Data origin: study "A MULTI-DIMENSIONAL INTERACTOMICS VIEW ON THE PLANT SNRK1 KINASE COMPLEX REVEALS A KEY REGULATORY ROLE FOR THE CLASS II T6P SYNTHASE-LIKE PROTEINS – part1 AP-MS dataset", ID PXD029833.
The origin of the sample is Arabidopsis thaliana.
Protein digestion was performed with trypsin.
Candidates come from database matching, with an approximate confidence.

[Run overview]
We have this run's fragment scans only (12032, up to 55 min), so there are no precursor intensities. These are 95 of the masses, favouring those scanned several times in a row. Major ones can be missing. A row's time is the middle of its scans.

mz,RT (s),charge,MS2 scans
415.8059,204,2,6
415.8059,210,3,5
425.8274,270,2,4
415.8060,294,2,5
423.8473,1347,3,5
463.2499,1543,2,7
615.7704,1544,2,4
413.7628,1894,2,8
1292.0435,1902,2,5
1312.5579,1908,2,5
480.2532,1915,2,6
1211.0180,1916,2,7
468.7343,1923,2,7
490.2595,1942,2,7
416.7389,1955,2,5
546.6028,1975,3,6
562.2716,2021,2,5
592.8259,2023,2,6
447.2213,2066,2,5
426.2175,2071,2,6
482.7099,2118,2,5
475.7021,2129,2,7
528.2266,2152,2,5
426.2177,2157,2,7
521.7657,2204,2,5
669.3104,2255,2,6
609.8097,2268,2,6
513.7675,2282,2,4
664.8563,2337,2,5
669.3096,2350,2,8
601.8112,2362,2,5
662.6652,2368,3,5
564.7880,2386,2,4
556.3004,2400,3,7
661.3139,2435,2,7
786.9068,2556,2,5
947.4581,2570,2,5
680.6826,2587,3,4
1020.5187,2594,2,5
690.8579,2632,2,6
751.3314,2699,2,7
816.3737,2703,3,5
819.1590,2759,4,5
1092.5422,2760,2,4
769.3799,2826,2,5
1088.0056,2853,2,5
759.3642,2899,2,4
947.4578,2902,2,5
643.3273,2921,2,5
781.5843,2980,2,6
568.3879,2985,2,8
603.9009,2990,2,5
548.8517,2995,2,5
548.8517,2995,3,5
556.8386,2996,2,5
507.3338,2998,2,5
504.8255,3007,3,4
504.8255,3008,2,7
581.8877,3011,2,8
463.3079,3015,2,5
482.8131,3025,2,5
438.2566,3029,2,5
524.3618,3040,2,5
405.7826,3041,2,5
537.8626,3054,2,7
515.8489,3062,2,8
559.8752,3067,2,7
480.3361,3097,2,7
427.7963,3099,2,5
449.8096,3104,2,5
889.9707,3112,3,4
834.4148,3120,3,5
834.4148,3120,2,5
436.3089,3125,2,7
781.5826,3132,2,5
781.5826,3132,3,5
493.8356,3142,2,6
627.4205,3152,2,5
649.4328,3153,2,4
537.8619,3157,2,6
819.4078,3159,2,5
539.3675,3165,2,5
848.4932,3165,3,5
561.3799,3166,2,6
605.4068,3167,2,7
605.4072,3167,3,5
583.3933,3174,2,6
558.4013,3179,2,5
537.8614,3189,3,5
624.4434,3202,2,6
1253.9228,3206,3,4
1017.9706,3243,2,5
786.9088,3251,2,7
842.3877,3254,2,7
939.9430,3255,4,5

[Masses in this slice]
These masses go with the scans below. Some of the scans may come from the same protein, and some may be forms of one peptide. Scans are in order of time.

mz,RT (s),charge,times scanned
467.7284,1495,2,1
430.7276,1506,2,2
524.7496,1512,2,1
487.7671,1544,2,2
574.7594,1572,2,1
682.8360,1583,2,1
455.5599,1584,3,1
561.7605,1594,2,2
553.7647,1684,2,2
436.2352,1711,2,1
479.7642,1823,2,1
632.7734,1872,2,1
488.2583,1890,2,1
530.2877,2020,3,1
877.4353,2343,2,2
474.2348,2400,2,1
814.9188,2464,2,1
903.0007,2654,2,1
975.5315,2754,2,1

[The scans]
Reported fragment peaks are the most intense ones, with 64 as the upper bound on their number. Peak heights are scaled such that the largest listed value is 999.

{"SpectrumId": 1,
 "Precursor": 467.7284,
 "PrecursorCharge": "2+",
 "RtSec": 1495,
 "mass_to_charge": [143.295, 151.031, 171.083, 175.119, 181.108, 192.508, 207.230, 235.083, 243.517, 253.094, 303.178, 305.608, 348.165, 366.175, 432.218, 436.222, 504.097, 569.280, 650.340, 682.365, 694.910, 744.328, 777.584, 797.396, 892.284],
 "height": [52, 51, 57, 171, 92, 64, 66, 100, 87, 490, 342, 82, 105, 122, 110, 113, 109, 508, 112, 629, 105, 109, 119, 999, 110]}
Possible sequences:
#1 HDLHEQR | 0.99
From: UTP:RNA uridylyltransferase 1 (URT1, O64642)
Peak assignments: 175.119 -> y1 | 235.083 -> b2-H2O | 253.094 -> b2 | 303.178 -> y2 | 348.165 -> b3-H2O | 366.175 -> b3 | 432.218 -> y3 | 569.280 -> y4 | 682.365 -> y5 | 797.396 -> y6

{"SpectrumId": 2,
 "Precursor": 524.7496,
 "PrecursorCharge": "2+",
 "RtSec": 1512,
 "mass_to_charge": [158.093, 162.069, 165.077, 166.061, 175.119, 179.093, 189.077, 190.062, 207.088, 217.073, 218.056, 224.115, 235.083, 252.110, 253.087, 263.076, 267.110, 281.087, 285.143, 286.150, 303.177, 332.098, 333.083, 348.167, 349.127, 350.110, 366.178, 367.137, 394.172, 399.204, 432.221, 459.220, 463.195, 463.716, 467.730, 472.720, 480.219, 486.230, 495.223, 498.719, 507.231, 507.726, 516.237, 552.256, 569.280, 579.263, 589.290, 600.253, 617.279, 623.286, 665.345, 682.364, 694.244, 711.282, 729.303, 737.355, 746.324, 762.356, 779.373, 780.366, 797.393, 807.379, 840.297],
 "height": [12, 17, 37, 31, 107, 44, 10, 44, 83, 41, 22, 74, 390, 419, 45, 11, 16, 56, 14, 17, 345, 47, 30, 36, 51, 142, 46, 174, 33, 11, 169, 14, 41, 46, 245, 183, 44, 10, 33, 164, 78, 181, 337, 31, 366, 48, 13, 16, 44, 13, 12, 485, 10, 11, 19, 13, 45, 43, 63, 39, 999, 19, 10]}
Compared with scan 1, the neutral mass is about 114.04 Da heavier. The peaks in common include scan 1's y1, y2, y3, y4, y5 and y6. Moved by the same mass: that scan's b2 to 367.137 (b3 here), b3 to 480.219 (b4 here).
Possible sequences:
#1 NHDLHEQR | 0.99
From: UTP:RNA uridylyltransferase 1 (URT1, O64642)
Peak assignments: 158.093 -> y1-NH3 | 175.119 -> y1 | 224.115 -> a2 | 235.083 -> b2-NH3 | 252.110 -> b2 | 267.110 -> internal-HE | 285.143 -> y4^2 | 286.150 -> y2-NH3 | 303.177 -> y2 | 349.127 -> b3-H2O | 350.110 -> b3-NH3 | 366.178 -> internal-HDL | 367.137 -> b3 | 399.204 -> y6^2 | 432.221 -> y3 | 459.220 -> y7-NH3^2 | 463.195 -> b4-NH3 | 467.730 -> y7^2 | 480.219 -> b4 | 495.223 -> internal-DLHE | 516.237 -> p-NH3^2 | 552.256 -> y4-NH3 | 569.280 -> y4 | 600.253 -> b5-NH3 | 617.279 -> b5 | 665.345 -> y5-NH3 | 682.364 -> y5 | 729.303 -> b6-NH3 | 746.324 -> b6 | 779.373 -> y6-H2O | 780.366 -> y6-NH3 | 797.393 -> y6

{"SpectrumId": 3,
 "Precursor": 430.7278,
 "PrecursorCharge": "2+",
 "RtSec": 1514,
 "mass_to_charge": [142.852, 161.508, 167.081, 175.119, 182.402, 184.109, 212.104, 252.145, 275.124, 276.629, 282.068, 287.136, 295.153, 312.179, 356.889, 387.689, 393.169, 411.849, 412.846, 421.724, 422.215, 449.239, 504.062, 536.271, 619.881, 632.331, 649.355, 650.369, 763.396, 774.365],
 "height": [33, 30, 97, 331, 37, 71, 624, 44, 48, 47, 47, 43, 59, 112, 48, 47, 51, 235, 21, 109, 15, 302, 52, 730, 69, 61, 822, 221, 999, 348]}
Possible sequences:
#1 PNLSHHR | 0.99
From: UTP:RNA uridylyltransferase 1 (URT1, O64642)
Peak assignments: 175.119 -> y1 | 184.109 -> a2 | 212.104 -> b2 | 275.124 -> internal-HH | 295.153 -> y2-NH3 | 312.179 -> y2 | 421.724 -> p-H2O^2 | 422.215 -> p-NH3^2 | 449.239 -> y3 | 536.271 -> y4 | 632.331 -> y5-NH3 | 649.355 -> y5 | 763.396 -> y6

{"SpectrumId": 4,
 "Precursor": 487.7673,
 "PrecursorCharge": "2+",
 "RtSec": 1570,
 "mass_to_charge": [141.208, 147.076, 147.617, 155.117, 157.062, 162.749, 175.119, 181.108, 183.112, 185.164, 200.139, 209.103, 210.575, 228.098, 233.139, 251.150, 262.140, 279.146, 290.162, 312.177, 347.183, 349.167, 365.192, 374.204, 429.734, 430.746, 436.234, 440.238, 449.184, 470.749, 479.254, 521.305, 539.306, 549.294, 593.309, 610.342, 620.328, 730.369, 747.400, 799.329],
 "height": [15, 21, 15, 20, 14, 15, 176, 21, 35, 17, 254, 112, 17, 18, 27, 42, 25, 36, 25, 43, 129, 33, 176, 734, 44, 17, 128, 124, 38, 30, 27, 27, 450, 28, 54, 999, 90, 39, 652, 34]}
Possible sequences:
#1 NLHAVQHR | 0.99
From: Protein transport protein SEC24 A (SEC24A, Q9SFU0)
Peak assignments: 175.119 -> y1 | 181.108 -> internal-HA-CO | 200.139 -> a2 | 209.103 -> internal-HA | 251.150 -> internal-LH | 312.177 -> y2 | 347.183 -> b3-H2O | 365.192 -> b3 | 374.204 -> y6^2 | 430.746 -> y7^2 | 436.234 -> b4 | 440.238 -> y3 | 479.254 -> p-NH3^2 | 539.306 -> y4 | 593.309 -> y5-NH3 | 610.342 -> y5 | 730.369 -> y6-NH3 | 747.400 -> y6

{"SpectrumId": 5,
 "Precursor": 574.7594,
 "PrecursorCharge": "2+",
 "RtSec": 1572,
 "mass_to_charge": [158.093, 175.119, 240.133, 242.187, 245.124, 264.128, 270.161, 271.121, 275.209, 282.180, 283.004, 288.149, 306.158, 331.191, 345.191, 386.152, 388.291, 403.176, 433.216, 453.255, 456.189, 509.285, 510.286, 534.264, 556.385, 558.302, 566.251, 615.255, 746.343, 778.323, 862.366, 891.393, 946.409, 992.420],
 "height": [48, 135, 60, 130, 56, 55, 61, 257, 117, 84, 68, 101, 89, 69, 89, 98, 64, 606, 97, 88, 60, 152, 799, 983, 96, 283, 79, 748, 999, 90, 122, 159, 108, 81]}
Possible sequences:
#1 MRDPDTGNSR | 0.99
From: Splicing factor 3B subunit 4 (Q8LAF1)
Peak assignments: 158.093 -> y1-NH3 | 175.119 -> y1 | 245.124 -> y2-NH3 | 271.121 -> b2-NH3 | 288.149 -> b2 | 386.152 -> b3-NH3 | 403.176 -> b3 | 433.216 -> y4 | 534.264 -> y5 | 566.251 -> p-NH3^2 | 615.255 -> b5 | 746.343 -> y7

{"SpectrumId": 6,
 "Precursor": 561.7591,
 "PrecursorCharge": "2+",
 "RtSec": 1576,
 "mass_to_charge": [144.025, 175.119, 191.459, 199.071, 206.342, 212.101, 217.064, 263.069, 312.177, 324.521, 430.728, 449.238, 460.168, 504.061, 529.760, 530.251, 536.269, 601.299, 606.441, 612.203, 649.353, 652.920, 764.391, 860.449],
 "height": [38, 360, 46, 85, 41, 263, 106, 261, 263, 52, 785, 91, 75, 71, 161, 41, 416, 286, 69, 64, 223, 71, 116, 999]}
Relative to scan 3, this peptide measures about 262.06 Da heavier. Shared peaks include that scan's y1, y2, y3, y4 and y5.
Possible sequences:
#1 M(+15.99)DPNLSHHR | 0.99
From: UTP:RNA uridylyltransferase 1 (URT1, O64642)
Peak assignments: 175.119 -> y1 | 199.071 -> b2-CH4SO | 212.101 -> internal-PN | 263.069 -> b2 | 312.177 -> y2 | 430.728 -> y7^2 | 449.238 -> y3 | 529.760 -> p-CH4SO^2 | 536.269 -> y4 | 649.353 -> y5 | 860.449 -> y7

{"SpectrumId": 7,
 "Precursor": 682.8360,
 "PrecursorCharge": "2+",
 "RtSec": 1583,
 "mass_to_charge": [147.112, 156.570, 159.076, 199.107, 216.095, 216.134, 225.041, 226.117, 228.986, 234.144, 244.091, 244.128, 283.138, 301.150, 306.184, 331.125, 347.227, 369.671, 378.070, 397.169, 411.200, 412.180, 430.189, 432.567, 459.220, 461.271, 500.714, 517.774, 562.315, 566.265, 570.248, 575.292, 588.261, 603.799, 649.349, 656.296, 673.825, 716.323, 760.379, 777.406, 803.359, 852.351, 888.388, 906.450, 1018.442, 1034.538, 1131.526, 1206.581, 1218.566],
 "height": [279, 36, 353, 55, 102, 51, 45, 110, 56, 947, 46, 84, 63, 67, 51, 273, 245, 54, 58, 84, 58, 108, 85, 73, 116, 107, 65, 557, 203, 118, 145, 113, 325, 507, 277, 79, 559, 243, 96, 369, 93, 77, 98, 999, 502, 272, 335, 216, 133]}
Possible sequences:
#1 SAGDKEQSTNLSK | 0.99
From: Pumilio homolog 24 (APUM24, Q9LRZ3)
Peak assignments: 147.112 -> y1 | 159.076 -> b2 | 216.095 -> b3 | 216.134 -> y2-H2O | 234.144 -> y2 | 244.091 -> internal-AGD | 244.128 -> internal-DK | 301.150 -> internal-GDK | 331.125 -> b4 | 347.227 -> y3 | 430.189 -> internal-GDKE | 459.220 -> b5 | 461.271 -> y4 | 500.714 -> b10-H2O^2 | 517.774 -> y9^2 | 562.315 -> y5 | 566.265 -> b11^2 | 570.248 -> b6-H2O | 575.292 -> y10^2 | 588.261 -> b6 | 603.799 -> y11^2 | 649.349 -> y6 | 673.825 -> p-H2O^2 | 716.323 -> b7 | 760.379 -> y7-NH3 | 777.406 -> y7 | 803.359 -> b8 | 906.450 -> y8 | 1018.442 -> b10 | 1034.538 -> y9 | 1131.526 -> b11 | 1206.581 -> y11 | 1218.566 -> b12

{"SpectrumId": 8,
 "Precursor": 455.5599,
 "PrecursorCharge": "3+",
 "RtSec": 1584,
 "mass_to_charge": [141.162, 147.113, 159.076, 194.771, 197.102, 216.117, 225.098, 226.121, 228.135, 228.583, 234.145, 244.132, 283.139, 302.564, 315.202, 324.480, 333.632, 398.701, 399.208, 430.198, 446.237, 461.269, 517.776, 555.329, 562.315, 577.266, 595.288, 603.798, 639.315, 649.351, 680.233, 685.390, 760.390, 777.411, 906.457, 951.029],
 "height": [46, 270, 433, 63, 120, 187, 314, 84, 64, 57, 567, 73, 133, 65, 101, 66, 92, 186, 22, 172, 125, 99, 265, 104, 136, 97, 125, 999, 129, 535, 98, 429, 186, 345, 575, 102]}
The same neutral mass as scan 7, at another charge and at about the same time. The peaks in common include scan 7's y2, y4, y5, y6, y7, y8, y9^2 and y11^2.
Possible sequences:
#1 SAGDKEQSTNLSK | 0.99
From: Pumilio homolog 24 (APUM24, Q9LRZ3)
Peak assignments: 147.113 -> y1 | 159.076 -> b2 | 228.135 -> internal-NL | 234.145 -> y2 | 461.269 -> y4 | 517.776 -> y9^2 | 562.315 -> y5 | 595.288 -> y11-NH3^2 | 603.798 -> y11^2 | 639.315 -> y12^2 | 649.351 -> y6 | 760.390 -> y7-NH3 | 777.411 -> y7 | 906.457 -> y8

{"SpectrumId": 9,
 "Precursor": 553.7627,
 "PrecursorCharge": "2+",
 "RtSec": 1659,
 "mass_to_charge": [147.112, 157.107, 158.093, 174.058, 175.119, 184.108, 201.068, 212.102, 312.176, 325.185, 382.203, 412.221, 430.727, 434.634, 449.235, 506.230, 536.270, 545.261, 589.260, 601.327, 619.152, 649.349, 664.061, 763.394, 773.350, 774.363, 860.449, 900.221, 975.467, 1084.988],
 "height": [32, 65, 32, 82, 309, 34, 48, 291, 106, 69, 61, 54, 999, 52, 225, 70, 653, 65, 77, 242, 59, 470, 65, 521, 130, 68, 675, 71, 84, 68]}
Relative to scan 6, the neutral mass is about 15.99 Da lighter. The peaks in common include scan 6's y1, y2, y3, y4, y5, y7 and y7^2.
Possible sequences:
#1 MDPNLSHHR | 0.99
From: UTP:RNA uridylyltransferase 1 (URT1, O64642)
Peak assignments: 157.107 -> y1-H2O | 158.093 -> y1-NH3 | 175.119 -> y1 | 184.108 -> internal-PN-CO | 212.102 -> internal-PN | 312.176 -> y2 | 325.185 -> y5^2 | 382.203 -> y6^2 | 412.221 -> internal-PNLS | 430.727 -> y7^2 | 449.235 -> y3 | 536.270 -> y4 | 649.349 -> y5 | 763.394 -> y6 | 860.449 -> y7 | 975.467 -> y8

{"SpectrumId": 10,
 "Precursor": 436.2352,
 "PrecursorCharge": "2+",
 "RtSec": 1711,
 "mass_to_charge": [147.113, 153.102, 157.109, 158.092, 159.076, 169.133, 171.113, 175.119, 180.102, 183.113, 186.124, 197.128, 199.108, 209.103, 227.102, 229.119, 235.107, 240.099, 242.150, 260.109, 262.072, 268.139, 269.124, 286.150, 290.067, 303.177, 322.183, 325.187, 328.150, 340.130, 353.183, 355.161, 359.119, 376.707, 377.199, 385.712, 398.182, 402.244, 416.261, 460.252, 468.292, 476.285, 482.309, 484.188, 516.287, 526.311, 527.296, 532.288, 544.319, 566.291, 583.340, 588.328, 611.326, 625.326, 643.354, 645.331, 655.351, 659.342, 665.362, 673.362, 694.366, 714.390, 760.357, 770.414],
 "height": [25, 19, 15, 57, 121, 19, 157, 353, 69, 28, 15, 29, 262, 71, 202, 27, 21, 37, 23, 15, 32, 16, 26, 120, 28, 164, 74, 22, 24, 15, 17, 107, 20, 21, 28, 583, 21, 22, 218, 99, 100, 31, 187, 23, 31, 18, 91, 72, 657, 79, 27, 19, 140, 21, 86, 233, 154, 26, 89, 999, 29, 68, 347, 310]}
Possible sequences:
#1 TPEQIQR | 0.98
From: Methionine aminopeptidase 1A (MAP1A, Q9SLN5) (or a close relative)
Peak assignments: 157.109 -> y1-H2O | 158.092 -> y1-NH3 | 171.113 -> a2 | 175.119 -> y1 | 199.108 -> b2 | 227.102 -> internal-PE | 242.150 -> internal-QI | 286.150 -> y2-NH3 | 303.177 -> y2 | 328.150 -> b3 | 355.161 -> internal-PEQ | 376.707 -> y6-H2O^2 | 377.199 -> y6-NH3^2 | 385.712 -> y6^2 | 416.261 -> y3 | 526.311 -> y4-H2O | 527.296 -> y4-NH3 | 544.319 -> y4 | 655.351 -> y5-H2O | 673.362 -> y5 | 770.414 -> y6

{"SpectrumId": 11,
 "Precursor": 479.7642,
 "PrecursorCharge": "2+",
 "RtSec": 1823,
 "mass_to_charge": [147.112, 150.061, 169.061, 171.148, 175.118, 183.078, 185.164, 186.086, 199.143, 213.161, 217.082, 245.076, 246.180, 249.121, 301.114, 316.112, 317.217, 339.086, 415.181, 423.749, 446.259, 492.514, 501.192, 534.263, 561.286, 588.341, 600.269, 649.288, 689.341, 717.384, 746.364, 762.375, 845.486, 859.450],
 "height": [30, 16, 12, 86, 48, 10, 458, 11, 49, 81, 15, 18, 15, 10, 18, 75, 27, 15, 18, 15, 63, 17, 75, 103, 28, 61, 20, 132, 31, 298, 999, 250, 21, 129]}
Possible sequences:
#1 VIGQDEAVK | 0.99
From: Chaperone protein ClpC2, chloroplastic (CLPC2, Q9SXJ7)
Peak assignments: 147.112 -> y1 | 185.164 -> a2 | 186.086 -> internal-GQ | 213.161 -> b2 | 217.082 -> internal-DE-CO | 245.076 -> internal-DE | 246.180 -> y2 | 301.114 -> internal-GQD | 316.112 -> internal-DEA | 317.217 -> y3 | 415.181 -> internal-DEAV | 446.259 -> y4 | 561.286 -> y5 | 689.341 -> y6 | 746.364 -> y7 | 859.450 -> y8

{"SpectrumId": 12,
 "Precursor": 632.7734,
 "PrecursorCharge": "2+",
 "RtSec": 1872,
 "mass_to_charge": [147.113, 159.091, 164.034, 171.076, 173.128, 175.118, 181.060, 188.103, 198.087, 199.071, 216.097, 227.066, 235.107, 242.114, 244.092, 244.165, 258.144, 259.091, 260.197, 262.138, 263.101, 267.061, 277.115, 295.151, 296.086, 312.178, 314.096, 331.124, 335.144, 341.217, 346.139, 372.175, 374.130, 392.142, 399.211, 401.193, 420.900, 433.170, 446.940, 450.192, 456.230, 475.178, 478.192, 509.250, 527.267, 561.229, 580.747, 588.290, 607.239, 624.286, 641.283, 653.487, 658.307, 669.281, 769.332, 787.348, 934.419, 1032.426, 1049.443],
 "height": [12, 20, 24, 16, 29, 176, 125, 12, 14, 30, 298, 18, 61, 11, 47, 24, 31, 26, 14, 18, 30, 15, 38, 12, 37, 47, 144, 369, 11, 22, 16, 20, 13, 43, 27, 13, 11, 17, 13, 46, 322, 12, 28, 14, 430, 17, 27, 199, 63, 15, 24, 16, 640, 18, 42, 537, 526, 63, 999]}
Possible sequences:
#1 SQDFEMAGSHR | 0.99
From: Chaperone protein ClpC2, chloroplastic (CLPC2, Q9SXJ7)
Peak assignments: 175.118 -> y1 | 188.103 -> a2 | 198.087 -> b2-H2O | 199.071 -> b2-NH3 | 216.097 -> b2 | 235.107 -> internal-DF-CO | 244.092 -> internal-QD | 263.101 -> internal-DF | 277.115 -> internal-FE | 295.151 -> y2-NH3 | 312.178 -> y2 | 314.096 -> b3-NH3 | 331.124 -> b3 | 392.142 -> internal-DFE | 399.211 -> y3 | 456.230 -> y4 | 478.192 -> b4 | 527.267 -> y5 | 580.747 -> y10-NH3^2 | 607.239 -> b5 | 641.283 -> y6-NH3 | 658.307 -> y6 | 769.332 -> y7-H2O | 787.348 -> y7 | 934.419 -> y8 | 1032.426 -> y9-NH3 | 1049.443 -> y9

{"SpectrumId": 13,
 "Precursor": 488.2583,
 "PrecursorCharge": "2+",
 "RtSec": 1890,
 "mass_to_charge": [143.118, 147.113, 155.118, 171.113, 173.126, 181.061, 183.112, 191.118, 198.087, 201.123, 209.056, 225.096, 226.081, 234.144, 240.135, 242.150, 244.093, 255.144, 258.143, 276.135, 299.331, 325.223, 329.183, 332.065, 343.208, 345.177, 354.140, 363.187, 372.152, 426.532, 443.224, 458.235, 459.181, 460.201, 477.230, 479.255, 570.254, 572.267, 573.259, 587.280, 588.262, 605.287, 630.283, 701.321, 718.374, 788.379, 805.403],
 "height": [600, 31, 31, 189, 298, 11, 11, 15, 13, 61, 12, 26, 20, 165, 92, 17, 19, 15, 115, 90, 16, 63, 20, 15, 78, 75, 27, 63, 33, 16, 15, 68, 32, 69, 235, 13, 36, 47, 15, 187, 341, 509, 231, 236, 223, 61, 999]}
Possible sequences:
#1 GLSIQNESK | 0.99
From: UTP:RNA uridylyltransferase 1 (URT1, O64642)
Peak assignments: 143.118 -> a2 | 147.113 -> y1 | 171.113 -> b2 | 173.126 -> internal-LS-CO | 183.112 -> internal-LS-H2O | 201.123 -> internal-LS | 226.081 -> internal-NE-H2O | 234.144 -> y2 | 240.135 -> b3-H2O | 242.150 -> internal-IQ | 244.093 -> internal-NE | 258.143 -> b3 | 329.183 -> internal-SIQ | 345.177 -> y3-H2O | 354.140 -> internal-QNE-H2O | 363.187 -> y3 | 372.152 -> internal-QNE | 443.224 -> internal-SIQN | 459.181 -> internal-QNES | 460.201 -> y4-NH3 | 477.230 -> y4 | 479.255 -> p-H2O^2 | 587.280 -> y5-H2O | 588.262 -> y5-NH3 | 605.287 -> y5 | 718.374 -> y6 | 788.379 -> y7-NH3 | 805.403 -> y7

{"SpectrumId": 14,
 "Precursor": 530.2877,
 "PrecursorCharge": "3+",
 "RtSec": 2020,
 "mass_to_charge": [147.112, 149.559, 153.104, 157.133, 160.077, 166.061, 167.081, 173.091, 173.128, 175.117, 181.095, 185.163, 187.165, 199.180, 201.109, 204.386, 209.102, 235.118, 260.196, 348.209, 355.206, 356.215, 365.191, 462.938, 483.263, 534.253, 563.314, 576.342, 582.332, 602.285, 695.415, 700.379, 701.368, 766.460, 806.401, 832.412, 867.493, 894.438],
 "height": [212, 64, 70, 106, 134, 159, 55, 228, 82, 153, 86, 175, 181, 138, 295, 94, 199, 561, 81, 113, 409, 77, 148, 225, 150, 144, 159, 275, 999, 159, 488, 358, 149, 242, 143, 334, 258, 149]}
Possible sequences:
#1 MTKPTYTAIVQHAK | 0.99
From: DExH-box ATP-dependent RNA helicase DExH12 (BRR2A, Q9SYP1) (or a close relative)
Peak assignments: 147.112 -> y1 | 181.095 -> b3^2 | 348.209 -> y6^2 | 355.206 -> y3 | 365.191 -> internal-VQH | 483.263 -> y4 | 534.253 -> internal-PTYTA | 582.332 -> y5 | 695.415 -> y6 | 766.460 -> y7 | 867.493 -> y8 | 894.438 -> b8

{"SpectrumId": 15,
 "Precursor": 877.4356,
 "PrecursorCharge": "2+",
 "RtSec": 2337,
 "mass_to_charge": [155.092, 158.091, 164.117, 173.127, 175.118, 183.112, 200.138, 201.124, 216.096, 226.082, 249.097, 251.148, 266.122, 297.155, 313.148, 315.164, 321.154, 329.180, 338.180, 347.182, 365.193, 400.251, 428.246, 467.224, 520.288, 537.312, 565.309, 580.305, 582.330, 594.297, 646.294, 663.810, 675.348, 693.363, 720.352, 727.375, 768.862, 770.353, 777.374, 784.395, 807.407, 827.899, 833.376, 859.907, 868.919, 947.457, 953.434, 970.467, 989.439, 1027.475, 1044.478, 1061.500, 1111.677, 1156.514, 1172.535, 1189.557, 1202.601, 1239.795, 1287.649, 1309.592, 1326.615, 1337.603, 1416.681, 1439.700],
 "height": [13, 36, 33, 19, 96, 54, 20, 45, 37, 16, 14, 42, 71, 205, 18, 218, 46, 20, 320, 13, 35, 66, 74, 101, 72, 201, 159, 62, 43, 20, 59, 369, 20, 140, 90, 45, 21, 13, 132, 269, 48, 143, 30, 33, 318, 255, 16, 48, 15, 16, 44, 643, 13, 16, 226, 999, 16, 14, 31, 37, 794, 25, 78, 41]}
Possible sequences:
#1 VTNLHQNYGFIEYR | 0.99
From: Splicing factor 3B subunit 4 (Q8LAF1)
Peak assignments: 158.091 -> y1-NH3 | 173.127 -> a2 | 175.118 -> y1 | 183.112 -> b2-H2O | 201.124 -> b2 | 216.096 -> internal-TN | 251.148 -> internal-LH | 266.122 -> internal-HQ | 297.155 -> b3-H2O | 315.164 -> b3 | 321.154 -> y2-NH3 | 329.180 -> internal-TNL | 338.180 -> y2 | 365.193 -> internal-NLH | 400.251 -> a4 | 428.246 -> b4 | 467.224 -> y3 | 537.312 -> a5 | 565.309 -> b5 | 580.305 -> y4 | 663.810 -> y10^2 | 675.348 -> b6-H2O | 693.363 -> b6 | 720.352 -> y11^2 | 727.375 -> y5 | 768.862 -> y12-NH3^2 | 777.374 -> y12^2 | 784.395 -> y6 | 807.407 -> b7 | 827.899 -> y13^2 | 868.919 -> p-NH3^2 | 947.457 -> y7 | 953.434 -> b8-NH3 | 970.467 -> b8 | 1044.478 -> y8-NH3 | 1061.500 -> y8 | 1172.535 -> y9-NH3 | 1189.557 -> y9 | 1287.649 -> b11 | 1309.592 -> y10-NH3 | 1326.615 -> y10 | 1416.681 -> b12 | 1439.700 -> y11

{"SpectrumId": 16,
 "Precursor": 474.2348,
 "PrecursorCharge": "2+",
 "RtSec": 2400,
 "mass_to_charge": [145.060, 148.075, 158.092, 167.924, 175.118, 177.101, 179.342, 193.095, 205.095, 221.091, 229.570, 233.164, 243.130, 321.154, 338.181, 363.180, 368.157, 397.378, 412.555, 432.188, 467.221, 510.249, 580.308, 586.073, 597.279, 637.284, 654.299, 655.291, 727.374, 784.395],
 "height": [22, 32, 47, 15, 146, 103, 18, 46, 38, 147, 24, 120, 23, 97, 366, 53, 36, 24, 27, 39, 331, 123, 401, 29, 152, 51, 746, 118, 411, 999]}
Compared with scan 15, this peptide measures about 806.40 Da lighter. Recurring here: that scan's y1, y2, y3, y4, y5 and y6.
Possible sequences:
#1 YGFIEYR | 0.99
From: Splicing factor 3B subunit 4 (Q8LAF1)
Peak assignments: 158.092 -> y1-NH3 | 175.118 -> y1 | 177.101 -> internal-GF-CO | 193.095 -> a2 | 205.095 -> internal-GF | 221.091 -> b2 | 321.154 -> y2-NH3 | 338.181 -> y2 | 368.157 -> b3 | 467.221 -> y3 | 580.308 -> y4 | 727.374 -> y5 | 784.395 -> y6

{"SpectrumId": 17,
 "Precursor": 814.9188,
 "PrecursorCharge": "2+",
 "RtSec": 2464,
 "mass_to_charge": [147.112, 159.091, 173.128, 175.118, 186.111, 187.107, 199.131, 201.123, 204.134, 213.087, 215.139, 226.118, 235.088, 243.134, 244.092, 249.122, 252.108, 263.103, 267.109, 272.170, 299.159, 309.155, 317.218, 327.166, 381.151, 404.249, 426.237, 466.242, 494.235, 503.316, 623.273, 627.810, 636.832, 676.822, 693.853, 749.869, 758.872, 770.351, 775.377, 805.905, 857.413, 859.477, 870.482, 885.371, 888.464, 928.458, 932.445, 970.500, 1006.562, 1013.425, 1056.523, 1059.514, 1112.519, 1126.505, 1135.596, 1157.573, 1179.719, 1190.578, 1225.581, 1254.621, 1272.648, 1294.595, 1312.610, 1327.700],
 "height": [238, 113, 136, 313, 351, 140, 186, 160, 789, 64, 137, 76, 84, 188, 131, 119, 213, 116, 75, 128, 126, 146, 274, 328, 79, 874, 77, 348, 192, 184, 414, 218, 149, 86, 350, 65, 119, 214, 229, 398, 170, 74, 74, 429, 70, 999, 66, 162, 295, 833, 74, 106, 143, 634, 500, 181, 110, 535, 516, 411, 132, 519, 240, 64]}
Possible sequences:
#1 IENHEFDQLVSIGK | 0.99
From: DExH-box ATP-dependent RNA helicase DExH12 (BRR2A, Q9SYP1)
Peak assignments: 147.112 -> y1 | 173.128 -> internal-SI-CO | 187.107 -> y2-NH3 | 201.123 -> internal-SI | 204.134 -> y2 | 215.139 -> a2 | 243.134 -> b2 | 244.092 -> internal-EN | 252.108 -> internal-NH | 263.103 -> internal-FD | 267.109 -> internal-HE | 317.218 -> y3 | 381.151 -> internal-ENH | 404.249 -> y4 | 466.242 -> a4 | 494.235 -> b4 | 503.316 -> y5 | 623.273 -> b5 | 636.832 -> y11^2 | 693.853 -> y12^2 | 749.869 -> y13-NH3^2 | 770.351 -> b6 | 805.905 -> p-H2O^2 | 859.477 -> y8 | 885.371 -> b7 | 1006.562 -> y9 | 1013.425 -> b8 | 1126.505 -> b9 | 1135.596 -> y10 | 1225.581 -> b10 | 1272.648 -> y11 | 1294.595 -> b11-H2O | 1312.610 -> b11

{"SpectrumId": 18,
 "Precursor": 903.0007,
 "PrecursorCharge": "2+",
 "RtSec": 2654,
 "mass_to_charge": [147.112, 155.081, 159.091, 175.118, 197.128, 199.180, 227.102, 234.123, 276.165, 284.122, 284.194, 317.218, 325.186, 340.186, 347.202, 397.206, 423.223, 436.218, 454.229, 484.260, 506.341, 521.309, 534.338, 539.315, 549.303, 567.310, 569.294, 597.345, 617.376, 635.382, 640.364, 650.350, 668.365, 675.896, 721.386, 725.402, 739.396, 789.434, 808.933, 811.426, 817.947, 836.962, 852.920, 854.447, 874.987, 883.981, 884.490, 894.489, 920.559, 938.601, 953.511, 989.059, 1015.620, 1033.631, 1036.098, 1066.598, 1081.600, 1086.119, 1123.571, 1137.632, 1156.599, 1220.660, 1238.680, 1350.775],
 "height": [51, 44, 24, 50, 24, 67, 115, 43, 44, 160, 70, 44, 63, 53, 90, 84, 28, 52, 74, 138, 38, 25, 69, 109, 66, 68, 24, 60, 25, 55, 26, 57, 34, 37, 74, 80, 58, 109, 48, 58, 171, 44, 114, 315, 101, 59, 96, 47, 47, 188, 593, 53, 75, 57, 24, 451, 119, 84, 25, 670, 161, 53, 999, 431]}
Possible sequences:
#1 GLGPELTAIVEQLHATR | 0.99
From: DExH-box ATP-dependent RNA helicase DExH12 (BRR2A, Q9SYP1)
Peak assignments: 155.081 -> internal-GP | 175.118 -> y1 | 227.102 -> internal-PE | 276.165 -> y2 | 284.122 -> internal-GPE | 325.186 -> b4 | 340.186 -> internal-PEL | 347.202 -> y3 | 397.206 -> internal-LGPE | 436.218 -> b5-H2O | 454.229 -> b5 | 484.260 -> y4 | 539.315 -> a6 | 549.303 -> b6-H2O | 567.310 -> b6 | 597.345 -> y5 | 640.364 -> a7 | 650.350 -> b7-H2O | 668.365 -> b7 | 721.386 -> b8-H2O | 725.402 -> y6 | 739.396 -> b8 | 789.434 -> y14^2 | 808.933 -> y15-H2O^2 | 817.947 -> y15^2 | 854.447 -> y7 | 894.489 -> p-NH3^2 | 953.511 -> y8 | 1066.598 -> y9 | 1137.632 -> y10 | 1220.660 -> y11-H2O | 1238.680 -> y11
Probably mixed in: IGLLHTLATLPSHPESVPINALLAVK, charge 3, m/z 902.20; its peaks: 147.112 -> y1 | 284.194 -> b3 | 317.218 -> y3 | 534.338 -> b5 | 635.382 -> b6 | 920.559 -> b9 | 938.601 -> y9 | 1033.631 -> b10

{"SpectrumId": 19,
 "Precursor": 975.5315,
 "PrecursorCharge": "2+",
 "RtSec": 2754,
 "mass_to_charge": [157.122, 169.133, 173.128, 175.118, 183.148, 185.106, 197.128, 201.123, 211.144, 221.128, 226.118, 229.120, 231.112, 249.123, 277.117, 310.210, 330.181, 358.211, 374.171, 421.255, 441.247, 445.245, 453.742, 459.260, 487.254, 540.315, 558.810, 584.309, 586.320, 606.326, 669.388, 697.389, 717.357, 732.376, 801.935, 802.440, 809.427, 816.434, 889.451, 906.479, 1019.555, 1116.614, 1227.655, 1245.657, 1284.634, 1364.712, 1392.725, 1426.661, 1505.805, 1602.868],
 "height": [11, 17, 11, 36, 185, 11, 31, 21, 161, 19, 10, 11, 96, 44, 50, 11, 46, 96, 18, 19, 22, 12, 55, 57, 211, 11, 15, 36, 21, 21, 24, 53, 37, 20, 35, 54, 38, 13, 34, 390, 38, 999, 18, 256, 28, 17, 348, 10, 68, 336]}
Possible sequences:
#1 FTVPIFEPLPPQYFVR | 0.99
From: DExH-box ATP-dependent RNA helicase DExH12 (BRR2A, Q9SYP1)
Peak assignments: 169.133 -> internal-VP-CO | 173.128 -> internal-TV-CO | 175.118 -> y1 | 183.148 -> internal-PI-CO | 197.128 -> internal-VP | 201.123 -> internal-TV | 211.144 -> internal-PI | 221.128 -> a2 | 226.118 -> internal-PQ | 231.112 -> b2-H2O | 249.123 -> b2 | 277.117 -> internal-FE | 310.210 -> internal-VPI | 330.181 -> b3-H2O | 358.211 -> internal-PIF | 374.171 -> internal-FEP | 421.255 -> y3 | 445.245 -> b4 | 487.254 -> internal-PIFE | 540.315 -> b5-H2O | 558.810 -> y9^2 | 584.309 -> internal-PIFEP | 697.389 -> internal-PIFEPL | 801.935 -> y13^2 | 802.440 -> y13^2 isotope | 809.427 -> y6 | 816.434 -> b7-H2O | 889.451 -> y7-NH3 | 906.479 -> y7 | 1019.555 -> y8 | 1116.614 -> y9 | 1227.655 -> y10-H2O | 1245.657 -> y10 | 1392.725 -> y11 | 1505.805 -> y12 | 1602.868 -> y13

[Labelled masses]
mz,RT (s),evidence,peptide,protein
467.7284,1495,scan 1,HDLHEQR,URT1
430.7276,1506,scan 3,PNLSHHR,URT1
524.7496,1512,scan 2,NHDLHEQR,URT1
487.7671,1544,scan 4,NLHAVQHR,SEC24A
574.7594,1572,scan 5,MRDPDTGNSR,Splicing factor 3B subunit 4 (Q8LAF1)
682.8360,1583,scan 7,SAGDKEQSTNLSK,APUM24
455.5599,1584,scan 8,SAGDKEQSTNLSK,APUM24
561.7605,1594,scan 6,M(+15.99)DPNLSHHR,URT1
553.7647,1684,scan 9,MDPNLSHHR,URT1
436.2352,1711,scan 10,TPEQIQR,MAP1A (or a close relative)
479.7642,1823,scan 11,VIGQDEAVK,CLPC2
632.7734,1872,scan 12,SQDFEMAGSHR,CLPC2
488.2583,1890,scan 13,GLSIQNESK,URT1
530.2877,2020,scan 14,MTKPTYTAIVQHAK,BRR2A (or a close relative)
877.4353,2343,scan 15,VTNLHQNYGFIEYR,Splicing factor 3B subunit 4 (Q8LAF1)
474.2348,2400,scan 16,YGFIEYR,Splicing factor 3B subunit 4 (Q8LAF1)
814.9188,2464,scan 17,IENHEFDQLVSIGK,BRR2A
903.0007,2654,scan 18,GLGPELTAIVEQLHATR,BRR2A
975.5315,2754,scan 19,FTVPIFEPLPPQYFVR,BRR2A

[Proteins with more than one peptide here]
- Scans 1, 2, 3, 6, 9 and 13: 5 peptides of UTP:RNA uridylyltransferase 1 (URT1, O64642). These scans cover residues 199-215 and 295-303 of its 764 residues.
- Scans 5, 15 and 16: 3 peptides of Splicing factor 3B subunit 4 (Q8LAF1). These scans cover residues 61-74 and 145-154 of its 363 residues.
- Scans 11 and 12: 2 peptides of Chaperone protein ClpC2, chloroplastic (CLPC2, Q9SXJ7). These scans cover residues 548-558 and 631-639 of its 952 residues.
- Scans 14, 17, 18 and 19: 4 peptides of DExH-box ATP-dependent RNA helicase DExH12 (BRR2A, Q9SYP1). These scans cover residues 172-185, 365-381, 1278-1293 and 1567-1580 of its 2171 residues. 1 of the peptides could also come from a close relative.